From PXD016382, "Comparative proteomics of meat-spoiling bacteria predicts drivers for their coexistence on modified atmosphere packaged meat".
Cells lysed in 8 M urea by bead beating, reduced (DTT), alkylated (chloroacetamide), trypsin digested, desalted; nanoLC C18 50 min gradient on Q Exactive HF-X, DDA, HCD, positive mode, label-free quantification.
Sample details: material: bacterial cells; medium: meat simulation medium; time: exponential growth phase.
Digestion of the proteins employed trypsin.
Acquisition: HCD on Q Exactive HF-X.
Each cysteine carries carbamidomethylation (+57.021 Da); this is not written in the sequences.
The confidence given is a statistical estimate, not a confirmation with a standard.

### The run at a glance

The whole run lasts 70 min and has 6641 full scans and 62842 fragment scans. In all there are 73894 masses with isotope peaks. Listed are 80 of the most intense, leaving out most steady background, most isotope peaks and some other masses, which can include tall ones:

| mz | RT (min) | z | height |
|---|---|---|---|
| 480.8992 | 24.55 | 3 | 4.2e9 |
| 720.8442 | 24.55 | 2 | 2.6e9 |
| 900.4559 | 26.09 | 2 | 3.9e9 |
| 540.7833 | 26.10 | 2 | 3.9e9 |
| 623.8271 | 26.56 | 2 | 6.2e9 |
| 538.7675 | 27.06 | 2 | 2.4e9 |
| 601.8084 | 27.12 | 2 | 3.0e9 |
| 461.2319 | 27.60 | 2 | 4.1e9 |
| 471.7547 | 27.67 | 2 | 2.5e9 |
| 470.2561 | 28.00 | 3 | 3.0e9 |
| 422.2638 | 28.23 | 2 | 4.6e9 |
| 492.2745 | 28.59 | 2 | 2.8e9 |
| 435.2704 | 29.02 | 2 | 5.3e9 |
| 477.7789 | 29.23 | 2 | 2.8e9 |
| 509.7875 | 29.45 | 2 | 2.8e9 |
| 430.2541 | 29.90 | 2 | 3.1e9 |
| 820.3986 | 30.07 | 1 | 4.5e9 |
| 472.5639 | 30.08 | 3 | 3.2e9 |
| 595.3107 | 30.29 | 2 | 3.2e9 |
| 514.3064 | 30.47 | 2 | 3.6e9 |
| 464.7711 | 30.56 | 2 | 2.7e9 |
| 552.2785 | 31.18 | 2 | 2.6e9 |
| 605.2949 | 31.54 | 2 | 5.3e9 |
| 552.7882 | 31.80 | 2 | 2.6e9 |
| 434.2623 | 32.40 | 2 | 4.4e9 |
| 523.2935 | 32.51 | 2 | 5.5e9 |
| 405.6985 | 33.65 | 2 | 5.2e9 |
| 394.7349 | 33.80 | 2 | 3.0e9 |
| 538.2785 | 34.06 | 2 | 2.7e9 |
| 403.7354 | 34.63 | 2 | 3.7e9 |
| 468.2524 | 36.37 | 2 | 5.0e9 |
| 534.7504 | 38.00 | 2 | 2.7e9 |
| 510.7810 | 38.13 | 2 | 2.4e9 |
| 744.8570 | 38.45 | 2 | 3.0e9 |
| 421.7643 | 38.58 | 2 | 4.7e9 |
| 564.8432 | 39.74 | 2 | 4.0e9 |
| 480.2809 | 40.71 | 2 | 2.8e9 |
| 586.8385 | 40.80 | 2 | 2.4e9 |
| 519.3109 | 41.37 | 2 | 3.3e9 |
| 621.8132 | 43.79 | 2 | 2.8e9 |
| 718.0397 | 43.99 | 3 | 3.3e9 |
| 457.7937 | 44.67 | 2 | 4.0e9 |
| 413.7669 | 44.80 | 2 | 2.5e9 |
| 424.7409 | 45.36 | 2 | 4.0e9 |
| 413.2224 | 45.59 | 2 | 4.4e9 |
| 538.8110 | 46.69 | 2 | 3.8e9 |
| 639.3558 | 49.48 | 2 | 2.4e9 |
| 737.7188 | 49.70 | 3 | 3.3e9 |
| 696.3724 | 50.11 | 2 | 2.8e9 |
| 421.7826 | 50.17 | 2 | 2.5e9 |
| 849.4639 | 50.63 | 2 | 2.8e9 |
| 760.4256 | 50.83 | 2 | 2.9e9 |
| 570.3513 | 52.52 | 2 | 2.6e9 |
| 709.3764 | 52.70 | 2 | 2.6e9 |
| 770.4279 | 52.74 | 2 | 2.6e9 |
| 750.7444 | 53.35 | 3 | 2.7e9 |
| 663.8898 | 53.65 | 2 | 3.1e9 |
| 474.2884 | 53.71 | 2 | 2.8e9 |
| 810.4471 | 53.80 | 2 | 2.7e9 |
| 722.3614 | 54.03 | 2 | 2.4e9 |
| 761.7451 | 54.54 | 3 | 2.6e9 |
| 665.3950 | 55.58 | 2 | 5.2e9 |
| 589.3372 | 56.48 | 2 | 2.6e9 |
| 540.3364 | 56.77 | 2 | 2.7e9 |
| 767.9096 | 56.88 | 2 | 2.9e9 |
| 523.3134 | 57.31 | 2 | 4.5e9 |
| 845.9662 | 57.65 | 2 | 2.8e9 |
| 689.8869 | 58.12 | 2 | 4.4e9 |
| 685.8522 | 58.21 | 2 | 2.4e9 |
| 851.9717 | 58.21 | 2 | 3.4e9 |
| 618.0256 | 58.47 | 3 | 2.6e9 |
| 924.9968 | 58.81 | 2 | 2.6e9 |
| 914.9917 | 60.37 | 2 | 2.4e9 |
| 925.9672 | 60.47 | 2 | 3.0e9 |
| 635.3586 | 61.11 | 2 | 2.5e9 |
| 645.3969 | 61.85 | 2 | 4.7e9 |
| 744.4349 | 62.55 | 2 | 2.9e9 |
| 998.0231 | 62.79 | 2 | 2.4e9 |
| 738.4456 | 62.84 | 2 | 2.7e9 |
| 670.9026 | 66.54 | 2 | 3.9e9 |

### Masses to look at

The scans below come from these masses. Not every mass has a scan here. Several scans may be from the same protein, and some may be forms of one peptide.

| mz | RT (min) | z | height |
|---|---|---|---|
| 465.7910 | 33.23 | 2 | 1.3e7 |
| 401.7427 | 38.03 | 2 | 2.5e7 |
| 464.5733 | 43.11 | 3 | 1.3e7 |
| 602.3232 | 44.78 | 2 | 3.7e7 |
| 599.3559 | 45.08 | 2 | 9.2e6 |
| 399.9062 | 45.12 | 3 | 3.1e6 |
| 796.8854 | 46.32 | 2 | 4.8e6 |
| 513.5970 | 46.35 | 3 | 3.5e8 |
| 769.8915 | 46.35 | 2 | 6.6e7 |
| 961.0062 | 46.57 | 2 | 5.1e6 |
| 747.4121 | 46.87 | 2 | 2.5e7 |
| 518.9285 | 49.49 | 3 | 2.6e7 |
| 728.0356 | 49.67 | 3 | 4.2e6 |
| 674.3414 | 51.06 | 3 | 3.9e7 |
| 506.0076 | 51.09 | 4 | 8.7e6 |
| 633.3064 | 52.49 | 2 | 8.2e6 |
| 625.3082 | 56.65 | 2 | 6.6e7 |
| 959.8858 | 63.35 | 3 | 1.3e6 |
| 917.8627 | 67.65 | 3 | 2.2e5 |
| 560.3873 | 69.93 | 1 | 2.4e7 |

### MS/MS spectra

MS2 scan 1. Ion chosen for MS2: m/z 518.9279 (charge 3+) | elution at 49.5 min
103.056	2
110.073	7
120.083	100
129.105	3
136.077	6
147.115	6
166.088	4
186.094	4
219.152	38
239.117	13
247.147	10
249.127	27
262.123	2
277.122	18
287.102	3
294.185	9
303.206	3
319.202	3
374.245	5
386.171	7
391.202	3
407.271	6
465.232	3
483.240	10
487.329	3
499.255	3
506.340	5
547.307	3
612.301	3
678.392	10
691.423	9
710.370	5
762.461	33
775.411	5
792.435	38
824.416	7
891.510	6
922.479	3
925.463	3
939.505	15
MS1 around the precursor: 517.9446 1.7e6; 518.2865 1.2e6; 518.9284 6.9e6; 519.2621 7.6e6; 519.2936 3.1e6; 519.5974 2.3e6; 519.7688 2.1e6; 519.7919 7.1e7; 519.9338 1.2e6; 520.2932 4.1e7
Likeliest peptide: HTPFFTNYRPQF, confident
Protein: Elongation factor Tu (tuf, A0AAW8RE19)
Assigned peaks: y1 = 166.088 | y3 = 391.202 | y4 = 547.307 | y5 = 710.370 | y6 = 824.416 | y7 = 925.463 | b2 = 239.117 | b4 = 483.240 | y2-NH3 = 277.122 | b4-H2O = 465.232 | b5-H2O = 612.301 | internal FT = 249.127 | immonium H = 110.073 | immonium F = 120.083 | immonium Y = 136.077

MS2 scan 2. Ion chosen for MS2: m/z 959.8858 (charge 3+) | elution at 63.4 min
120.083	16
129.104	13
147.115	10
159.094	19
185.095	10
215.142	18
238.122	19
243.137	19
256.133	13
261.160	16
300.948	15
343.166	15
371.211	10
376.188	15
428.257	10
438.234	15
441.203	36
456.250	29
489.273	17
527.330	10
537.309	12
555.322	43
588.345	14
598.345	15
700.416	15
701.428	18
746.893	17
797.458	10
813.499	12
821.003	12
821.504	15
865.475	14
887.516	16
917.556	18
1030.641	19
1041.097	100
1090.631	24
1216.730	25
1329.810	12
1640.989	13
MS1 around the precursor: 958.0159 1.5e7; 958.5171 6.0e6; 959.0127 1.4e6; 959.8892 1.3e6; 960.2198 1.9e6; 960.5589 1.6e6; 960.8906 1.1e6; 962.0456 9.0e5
Likeliest peptide: IEPSASLVPVEDPTLLWINSGVATLKK, fairly confident
Protein: Alanine--tRNA ligase (alaS, A0AAW9K365)
Assigned peaks: y1 = 147.115 | y9 = 917.556 | y10 = 1030.641 | y11 = 1216.730 | y12 = 1329.810 | y15 = 1640.989 | y15++ = 821.003 | y19++ = 1041.097 | y20++ = 1090.631 | b2 = 243.137 | b8 = 797.458 | y1-H2O = 129.104 | a2 = 215.142 | internal PSA-H2O = 238.122 | internal PSA = 256.133 | internal PSAS = 343.166 | internal PVED = 441.203 | internal PSASL = 456.250 | internal PSASLV = 555.322 | immonium W = 159.094 | y15++ isotope = 821.504

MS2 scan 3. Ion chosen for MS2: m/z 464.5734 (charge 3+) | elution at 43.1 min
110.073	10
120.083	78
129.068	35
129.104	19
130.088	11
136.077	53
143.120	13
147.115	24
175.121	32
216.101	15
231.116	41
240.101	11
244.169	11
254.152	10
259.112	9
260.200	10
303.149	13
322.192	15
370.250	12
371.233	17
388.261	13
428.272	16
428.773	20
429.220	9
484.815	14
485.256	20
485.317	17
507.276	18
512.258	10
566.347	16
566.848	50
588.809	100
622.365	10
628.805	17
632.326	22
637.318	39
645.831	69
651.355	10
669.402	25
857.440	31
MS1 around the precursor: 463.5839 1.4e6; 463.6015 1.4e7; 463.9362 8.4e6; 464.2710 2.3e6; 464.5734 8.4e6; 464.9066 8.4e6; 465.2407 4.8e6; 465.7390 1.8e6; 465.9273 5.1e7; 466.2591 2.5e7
Likeliest peptide: TNYRPQFYFR, confident
Protein: Elongation factor Tu (tuf, A0AAW8RE19)
Assigned peaks: y1 = 175.121 | y2 = 322.192 | y3 = 485.256 | y6 = 857.440 | y6++ = 429.220 | y7++ = 507.276 | y8++ = 588.809 | y9++ = 645.831 | b2 = 216.101 | b5 = 632.326 | y9-NH3++ = 637.318 | immonium F = 120.083 | immonium Y = 136.077

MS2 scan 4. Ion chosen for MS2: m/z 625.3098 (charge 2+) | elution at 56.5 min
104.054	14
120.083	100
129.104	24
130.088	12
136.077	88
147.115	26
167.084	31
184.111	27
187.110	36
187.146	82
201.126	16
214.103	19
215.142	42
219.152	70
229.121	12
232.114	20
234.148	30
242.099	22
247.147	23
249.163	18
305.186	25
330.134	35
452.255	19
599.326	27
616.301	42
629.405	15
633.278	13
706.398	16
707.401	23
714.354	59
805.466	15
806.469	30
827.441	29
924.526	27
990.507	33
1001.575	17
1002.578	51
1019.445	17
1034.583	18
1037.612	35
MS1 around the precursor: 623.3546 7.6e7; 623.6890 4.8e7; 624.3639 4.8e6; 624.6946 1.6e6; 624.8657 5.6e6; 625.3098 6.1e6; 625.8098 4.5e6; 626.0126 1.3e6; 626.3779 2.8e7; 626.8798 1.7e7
Likeliest peptide: QMYIDFFASK, confident
Protein: Alanine--tRNA ligase (alaS, A0AAW9K365)
Assigned peaks: y1 = 147.115 | y2 = 234.148 | y3 = 305.186 | y4 = 452.255 | y5 = 599.326 | y6 = 714.354 | y7 = 827.441 | y8 = 990.507 | y1-H2O = 129.104 | y1-NH3 = 130.088 | b2-H2O = 242.099 | b5-H2O = 633.278 | a2 = 232.114 | precursor-H2O++ = 616.301 | internal ID-CO = 201.126 | internal ID = 229.121 | immonium M = 104.054 | immonium F = 120.083 | immonium Y = 136.077

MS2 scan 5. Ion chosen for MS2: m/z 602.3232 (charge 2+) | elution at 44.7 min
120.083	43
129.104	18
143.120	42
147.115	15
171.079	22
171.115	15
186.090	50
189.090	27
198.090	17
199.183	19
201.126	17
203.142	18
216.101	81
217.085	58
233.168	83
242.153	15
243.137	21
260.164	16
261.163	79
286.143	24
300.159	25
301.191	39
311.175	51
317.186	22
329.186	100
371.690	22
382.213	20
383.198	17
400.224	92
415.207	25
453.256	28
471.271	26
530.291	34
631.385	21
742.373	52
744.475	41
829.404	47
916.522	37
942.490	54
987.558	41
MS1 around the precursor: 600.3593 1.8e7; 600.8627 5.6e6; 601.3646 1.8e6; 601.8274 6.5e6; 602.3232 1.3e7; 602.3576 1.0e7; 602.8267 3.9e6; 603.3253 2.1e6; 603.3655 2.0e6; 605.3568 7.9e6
Likeliest peptide: TDAGDINLSGLK, fairly confident
Protein: DUF4097 family beta strand repeat-containing protein (RAK27_15330, A0AAW9K934)
Assigned peaks: y1 = 147.115 | y6 = 631.385 | y7 = 744.475 | y9 = 916.522 | y10 = 987.558 | b2 = 217.085 | y1-H2O = 129.104 | a2 = 189.090

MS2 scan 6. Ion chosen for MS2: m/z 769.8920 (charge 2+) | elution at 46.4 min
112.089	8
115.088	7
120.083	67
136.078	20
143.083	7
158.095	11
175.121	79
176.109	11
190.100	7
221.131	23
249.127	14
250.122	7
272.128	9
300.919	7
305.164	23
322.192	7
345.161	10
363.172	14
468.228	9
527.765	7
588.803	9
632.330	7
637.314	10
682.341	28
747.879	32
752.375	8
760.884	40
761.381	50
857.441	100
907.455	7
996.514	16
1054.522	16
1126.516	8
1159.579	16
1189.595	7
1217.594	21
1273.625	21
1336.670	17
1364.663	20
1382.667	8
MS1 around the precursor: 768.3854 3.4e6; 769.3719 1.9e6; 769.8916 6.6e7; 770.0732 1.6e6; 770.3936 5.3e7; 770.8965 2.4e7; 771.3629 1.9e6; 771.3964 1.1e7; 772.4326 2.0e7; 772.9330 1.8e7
Against scan 3, this peptide measures about 147.07 Da heavier. Recurring here: scan 3's y1, y2 and y6. Moved by the same mass: that scan's b2 to 363.172 (b3 here), y3 to 632.330 (y4 here).
Likeliest peptide: FTNYRPQFYFR, confident
Protein: Elongation factor Tu (tuf, A0AAW8RE19)
Assigned peaks: y1 = 175.121 | y2 = 322.192 | y4 = 632.330 | y6 = 857.441 | b2 = 249.127 | b3 = 363.172 | b5 = 682.341 | b7 = 907.455 | b8 = 1054.522 | b8++ = 527.765 | b9 = 1217.594 | b10 = 1364.663 | y1-NH3 = 158.095 | y2-NH3 = 305.164 | y3-NH3 = 468.228 | y7-NH3 = 996.514 | y8-NH3 = 1159.579 | y9-NH3 = 1273.625 | y9-NH3++ = 637.314 | b3-H2O = 345.161 | a2 = 221.131 | a9 = 1189.595 | a10 = 1336.670 | precursor-H2O++ = 760.884 | precursor-NH3++ = 761.381 | immonium R-NH3 = 112.089 | immonium F = 120.083 | immonium Y = 136.078

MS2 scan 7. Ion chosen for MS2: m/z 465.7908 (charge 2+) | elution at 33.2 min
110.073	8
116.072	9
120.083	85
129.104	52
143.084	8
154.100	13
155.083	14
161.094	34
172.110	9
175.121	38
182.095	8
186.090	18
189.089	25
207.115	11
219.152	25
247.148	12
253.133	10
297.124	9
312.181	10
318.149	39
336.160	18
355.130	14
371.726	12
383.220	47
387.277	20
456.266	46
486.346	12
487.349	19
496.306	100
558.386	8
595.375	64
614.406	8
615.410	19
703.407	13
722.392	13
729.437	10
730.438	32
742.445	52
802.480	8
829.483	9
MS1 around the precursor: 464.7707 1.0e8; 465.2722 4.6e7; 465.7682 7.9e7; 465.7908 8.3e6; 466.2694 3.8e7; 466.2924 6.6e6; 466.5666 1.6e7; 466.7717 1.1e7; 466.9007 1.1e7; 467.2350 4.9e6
Likeliest peptide: none found

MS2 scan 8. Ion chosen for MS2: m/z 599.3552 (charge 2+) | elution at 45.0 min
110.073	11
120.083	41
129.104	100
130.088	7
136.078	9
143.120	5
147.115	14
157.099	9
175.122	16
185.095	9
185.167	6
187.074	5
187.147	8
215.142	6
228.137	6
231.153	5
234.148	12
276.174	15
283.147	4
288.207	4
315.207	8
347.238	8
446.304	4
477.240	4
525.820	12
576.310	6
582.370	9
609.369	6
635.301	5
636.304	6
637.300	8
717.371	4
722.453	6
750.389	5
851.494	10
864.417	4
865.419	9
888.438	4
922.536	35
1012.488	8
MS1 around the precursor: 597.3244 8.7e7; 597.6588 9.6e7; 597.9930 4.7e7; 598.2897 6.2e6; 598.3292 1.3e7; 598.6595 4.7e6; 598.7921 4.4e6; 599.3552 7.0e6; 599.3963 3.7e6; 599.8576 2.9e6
Likeliest peptide: FKAEIYVLSK, confident
Protein: Elongation factor Tu (tuf, A0AAW8RE19)
Assigned peaks: y1 = 147.115 | y2 = 234.148 | y4 = 446.304 | y5 = 609.369 | y6 = 722.453 | y7 = 851.494 | y8 = 922.536 | y9++ = 525.820 | b2 = 276.174 | y1-H2O = 129.104 | y1-NH3 = 130.088 | internal AEIY = 477.240 | immonium F = 120.083 | immonium Y = 136.078

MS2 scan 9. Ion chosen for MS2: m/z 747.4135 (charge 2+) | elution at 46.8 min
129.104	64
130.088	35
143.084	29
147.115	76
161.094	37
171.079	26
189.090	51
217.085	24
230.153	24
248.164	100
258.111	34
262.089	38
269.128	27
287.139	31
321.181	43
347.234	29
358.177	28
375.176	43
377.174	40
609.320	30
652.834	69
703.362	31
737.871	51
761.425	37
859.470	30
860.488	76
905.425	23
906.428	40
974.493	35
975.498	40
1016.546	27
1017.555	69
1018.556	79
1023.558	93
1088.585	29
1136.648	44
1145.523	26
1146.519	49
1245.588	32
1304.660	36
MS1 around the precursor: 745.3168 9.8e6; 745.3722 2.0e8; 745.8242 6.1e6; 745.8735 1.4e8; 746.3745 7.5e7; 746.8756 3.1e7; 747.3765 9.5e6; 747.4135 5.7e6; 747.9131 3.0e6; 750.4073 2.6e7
Likeliest peptide: ASAGALYVNNLVSSK, confident
Protein: DUF4097 family beta strand repeat-containing protein (RAK27_15330, A0AAW9K934)
Assigned peaks: y1 = 147.115 | y3 = 321.181 | y7 = 761.425 | y8 = 860.488 | y9 = 1023.558 | y10 = 1136.648 | b4 = 287.139 | b5 = 358.177 | y1-H2O = 129.104 | y1-NH3 = 130.088 | b4-H2O = 269.128

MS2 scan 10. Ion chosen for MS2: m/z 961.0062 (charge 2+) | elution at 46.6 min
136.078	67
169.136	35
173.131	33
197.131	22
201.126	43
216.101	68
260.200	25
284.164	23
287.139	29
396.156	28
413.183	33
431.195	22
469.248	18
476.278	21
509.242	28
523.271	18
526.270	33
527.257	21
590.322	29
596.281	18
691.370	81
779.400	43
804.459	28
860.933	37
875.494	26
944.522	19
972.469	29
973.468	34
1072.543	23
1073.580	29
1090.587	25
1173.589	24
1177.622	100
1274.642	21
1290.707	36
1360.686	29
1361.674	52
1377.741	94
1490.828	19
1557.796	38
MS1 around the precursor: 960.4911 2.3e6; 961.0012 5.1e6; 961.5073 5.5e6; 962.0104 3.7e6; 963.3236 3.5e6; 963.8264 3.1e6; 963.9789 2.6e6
Likeliest peptide: TNAGSISLSQSAITNTDLK, confident
Protein: DUF4097 family beta strand repeat-containing protein (RAK27_15330, A0AAW9K934)
Assigned peaks: y2 = 260.200 | y4 = 476.278 | y5 = 590.322 | y6 = 691.370 | y7 = 804.459 | y8 = 875.494 | y10 = 1090.587 | y11 = 1177.622 | y12 = 1290.707 | y13 = 1377.741 | y14 = 1490.828 | b2 = 216.101 | b3 = 287.139 | b5 = 431.195 | y9-H2O = 944.522 | b5-H2O = 413.183 | b6-H2O = 526.270 | b6-NH3 = 527.257 | internal SI-CO = 173.131 | internal SI = 201.126

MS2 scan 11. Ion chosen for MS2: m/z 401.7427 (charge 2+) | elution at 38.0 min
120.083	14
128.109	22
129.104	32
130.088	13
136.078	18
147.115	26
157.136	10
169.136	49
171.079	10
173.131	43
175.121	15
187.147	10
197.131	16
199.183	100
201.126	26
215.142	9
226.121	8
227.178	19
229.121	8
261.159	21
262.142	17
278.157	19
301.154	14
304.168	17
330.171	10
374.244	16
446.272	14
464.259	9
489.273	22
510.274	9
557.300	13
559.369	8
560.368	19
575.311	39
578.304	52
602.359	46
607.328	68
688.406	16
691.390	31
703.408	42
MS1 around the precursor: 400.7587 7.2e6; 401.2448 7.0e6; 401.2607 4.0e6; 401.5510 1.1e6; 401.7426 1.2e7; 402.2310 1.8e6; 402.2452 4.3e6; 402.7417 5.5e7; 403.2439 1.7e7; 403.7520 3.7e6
Likeliest peptide: VTLDLNK, confident
Protein: DUF4097 family beta strand repeat-containing protein (RAK27_15330, A0AAW9K934)
Assigned peaks: y1 = 147.115 | y2 = 261.159 | y3 = 374.244 | y4 = 489.273 | y5 = 602.359 | y6 = 703.408 | b2 = 201.126 | y1-H2O = 129.104 | y1-NH3 = 130.088 | a2 = 173.131 | internal TLD = 330.171

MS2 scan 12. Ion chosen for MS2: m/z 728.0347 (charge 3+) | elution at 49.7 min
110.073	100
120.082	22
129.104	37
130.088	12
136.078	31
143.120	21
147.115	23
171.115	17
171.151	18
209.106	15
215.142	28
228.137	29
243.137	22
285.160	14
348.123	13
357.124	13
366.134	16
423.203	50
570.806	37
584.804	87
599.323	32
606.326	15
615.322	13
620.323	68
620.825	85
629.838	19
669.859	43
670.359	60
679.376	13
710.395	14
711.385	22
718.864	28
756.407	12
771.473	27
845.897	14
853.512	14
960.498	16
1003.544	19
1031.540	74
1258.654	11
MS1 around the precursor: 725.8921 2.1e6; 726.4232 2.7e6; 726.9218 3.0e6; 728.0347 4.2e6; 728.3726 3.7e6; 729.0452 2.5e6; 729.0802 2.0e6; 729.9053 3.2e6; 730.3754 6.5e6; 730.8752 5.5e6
Likeliest peptide: no peptide assigned

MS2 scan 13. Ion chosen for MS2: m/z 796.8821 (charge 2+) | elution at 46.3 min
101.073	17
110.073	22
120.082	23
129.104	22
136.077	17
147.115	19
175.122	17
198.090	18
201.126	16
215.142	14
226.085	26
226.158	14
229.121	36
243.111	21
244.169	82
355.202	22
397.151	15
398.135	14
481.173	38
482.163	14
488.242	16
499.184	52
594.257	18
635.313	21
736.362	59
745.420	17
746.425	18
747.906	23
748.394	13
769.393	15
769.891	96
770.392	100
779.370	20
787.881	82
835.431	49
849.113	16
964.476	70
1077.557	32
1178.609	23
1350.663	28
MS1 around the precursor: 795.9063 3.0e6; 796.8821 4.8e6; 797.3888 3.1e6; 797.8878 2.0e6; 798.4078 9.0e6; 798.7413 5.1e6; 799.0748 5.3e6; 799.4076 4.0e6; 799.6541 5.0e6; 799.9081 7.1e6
Likeliest peptide: QNGDTLEVTFDEPK, fairly confident
Protein: DUF4097 family beta strand repeat-containing protein (RAK27_15330, A0AAW9K934)
Assigned peaks: y1 = 147.115 | y2 = 244.169 | y4 = 488.242 | y5 = 635.313 | y6 = 736.362 | y7 = 835.431 | y8 = 964.476 | y9 = 1077.557 | y10 = 1178.609 | y12 = 1350.663 | b2 = 243.111 | y1-H2O = 129.104 | y2-H2O = 226.158 | y3-H2O = 355.202 | b2-NH3 = 226.085 | b4-H2O = 397.151 | b4-NH3 = 398.135 | b5-NH3 = 499.184 | a1 = 101.073 | precursor-H2O++ = 787.881 | internal VT = 201.126 | internal TL = 215.142 | internal EV = 229.121 | immonium F = 120.082

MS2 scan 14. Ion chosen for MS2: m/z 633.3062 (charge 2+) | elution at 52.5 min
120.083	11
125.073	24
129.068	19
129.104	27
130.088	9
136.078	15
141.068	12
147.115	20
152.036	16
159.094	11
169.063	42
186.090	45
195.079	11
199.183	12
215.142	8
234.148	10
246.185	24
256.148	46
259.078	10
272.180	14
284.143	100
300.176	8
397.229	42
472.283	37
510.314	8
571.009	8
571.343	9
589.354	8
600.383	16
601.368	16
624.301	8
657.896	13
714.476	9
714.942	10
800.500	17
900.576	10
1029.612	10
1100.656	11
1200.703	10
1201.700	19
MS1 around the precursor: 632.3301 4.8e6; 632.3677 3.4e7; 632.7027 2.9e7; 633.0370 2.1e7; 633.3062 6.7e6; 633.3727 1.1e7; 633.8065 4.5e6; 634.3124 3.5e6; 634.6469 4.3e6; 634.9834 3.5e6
Likeliest peptide: QM(+15.99)YIDFFASK, tentative
Protein: Alanine--tRNA ligase (alaS, A0AAW9K365), if the peptide is right
Assigned peaks: y1 = 147.115 | y2 = 234.148 | y1-NH3 = 130.088 | b2-NH3 = 259.078 | precursor-H2O++ = 624.301 | immonium F = 120.083 | immonium Y = 136.078

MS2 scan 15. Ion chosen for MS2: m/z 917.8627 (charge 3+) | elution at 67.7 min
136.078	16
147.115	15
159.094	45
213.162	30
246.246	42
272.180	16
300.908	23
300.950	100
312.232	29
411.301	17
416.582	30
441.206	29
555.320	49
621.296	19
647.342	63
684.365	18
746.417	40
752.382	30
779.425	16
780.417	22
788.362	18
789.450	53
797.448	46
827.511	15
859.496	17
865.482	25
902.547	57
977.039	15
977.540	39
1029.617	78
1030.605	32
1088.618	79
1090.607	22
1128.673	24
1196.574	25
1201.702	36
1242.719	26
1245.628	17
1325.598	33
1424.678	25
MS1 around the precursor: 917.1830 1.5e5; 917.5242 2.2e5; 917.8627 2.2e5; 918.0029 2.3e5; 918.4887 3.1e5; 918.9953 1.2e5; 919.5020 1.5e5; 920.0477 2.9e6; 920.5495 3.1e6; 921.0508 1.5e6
Likeliest peptide: IEPSASLVPVEDPTLLWINSGVATLK via the M+2 peak, tentative
Protein: Alanine--tRNA ligase (alaS, A0AAW9K365), if the peptide is right
Assigned peaks: y1 = 147.115 | y8 = 789.450 | y9 = 902.547 | y10 = 1088.618 | y11 = 1201.702 | y18++ = 977.039 | b8 = 797.448 | b8-H2O = 779.425 | internal PSASLV = 555.320 | immonium W = 159.094 | y18++ isotope = 977.540

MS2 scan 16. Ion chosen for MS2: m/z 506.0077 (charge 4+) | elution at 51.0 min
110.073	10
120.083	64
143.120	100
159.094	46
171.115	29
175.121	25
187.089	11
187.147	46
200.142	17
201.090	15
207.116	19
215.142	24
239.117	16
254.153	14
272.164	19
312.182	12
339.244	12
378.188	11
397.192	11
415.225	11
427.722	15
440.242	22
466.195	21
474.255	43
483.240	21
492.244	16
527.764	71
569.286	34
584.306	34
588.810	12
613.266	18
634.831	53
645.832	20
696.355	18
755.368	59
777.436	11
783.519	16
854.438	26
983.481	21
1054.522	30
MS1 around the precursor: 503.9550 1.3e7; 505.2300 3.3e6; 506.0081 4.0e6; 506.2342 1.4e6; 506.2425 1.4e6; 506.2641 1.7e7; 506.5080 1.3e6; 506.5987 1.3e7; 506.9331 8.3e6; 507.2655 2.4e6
Relative to scan 3, this peptide measures about 629.30 Da heavier. The peaks in common include scan 3's y1, y8++ and y9++.
Likeliest peptide: HTPFFTNYRPQFYFR, fairly confident
Protein: Elongation factor Tu (tuf, A0AAW8RE19)
Assigned peaks: y1 = 175.121 | y8++ = 588.810 | y9++ = 645.832 | y10++ = 696.355 | b2 = 239.117 | b4 = 483.240 | immonium H = 110.073 | immonium F = 120.083

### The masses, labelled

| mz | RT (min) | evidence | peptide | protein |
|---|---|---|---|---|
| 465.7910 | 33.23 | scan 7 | unlabelled | - |
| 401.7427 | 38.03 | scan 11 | VTLDLNK | DUF4097 family beta strand repeat-containing protein (A0AAW9K934) |
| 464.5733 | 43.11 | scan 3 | TNYRPQFYFR | tuf |
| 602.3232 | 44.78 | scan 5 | TDAGDINLSGLK | DUF4097 family beta strand repeat-containing protein (A0AAW9K934) |
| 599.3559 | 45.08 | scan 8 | FKAEIYVLSK | tuf |
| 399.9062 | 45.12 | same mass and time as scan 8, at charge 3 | FKAEIYVLSK | tuf |
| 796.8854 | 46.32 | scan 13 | QNGDTLEVTFDEPK | DUF4097 family beta strand repeat-containing protein (A0AAW9K934) |
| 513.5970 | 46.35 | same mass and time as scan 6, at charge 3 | FTNYRPQFYFR | tuf |
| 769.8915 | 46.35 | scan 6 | FTNYRPQFYFR | tuf |
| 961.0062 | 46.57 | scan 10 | TNAGSISLSQSAITNTDLK | DUF4097 family beta strand repeat-containing protein (A0AAW9K934) |
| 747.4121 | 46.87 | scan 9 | ASAGALYVNNLVSSK | DUF4097 family beta strand repeat-containing protein (A0AAW9K934) |
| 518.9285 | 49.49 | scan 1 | HTPFFTNYRPQF | tuf |
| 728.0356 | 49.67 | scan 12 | unlabelled | - |
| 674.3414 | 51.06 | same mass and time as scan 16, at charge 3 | HTPFFTNYRPQFYFR | tuf |
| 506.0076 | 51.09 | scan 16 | HTPFFTNYRPQFYFR | tuf |
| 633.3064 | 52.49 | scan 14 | QM(+15.99)YIDFFASK (uncertain) | alaS, if the peptide is right |
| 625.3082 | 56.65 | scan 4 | QMYIDFFASK | alaS |
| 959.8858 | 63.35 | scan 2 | IEPSASLVPVEDPTLLWINSGVATLKK | alaS |
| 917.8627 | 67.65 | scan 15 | IEPSASLVPVEDPTLLWINSGVATLK via the M+2 peak (uncertain) | alaS, if the peptide is right |
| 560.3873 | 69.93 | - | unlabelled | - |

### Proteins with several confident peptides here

- Scans 1, 3, 6, 8 and 16: 5 peptides of Elongation factor Tu (tuf, A0AAW8RE19). These scans cover residues 306-315 and 321-335 of its 395 residues.
- Scans 2 and 4: 2 peptides of Alanine--tRNA ligase (alaS, A0AAW9K365). These scans cover residues 11-20 and 24-50 of its 881 residues. Scans 14 and 15 may belong here too.
- Scans 5, 9, 10, 11 and 13: 5 peptides of DUF4097 family beta strand repeat-containing protein (RAK27_15330, A0AAW9K934). These scans cover residues 35-41, 90-103, 154-165 and 173-206 of its 319 residues.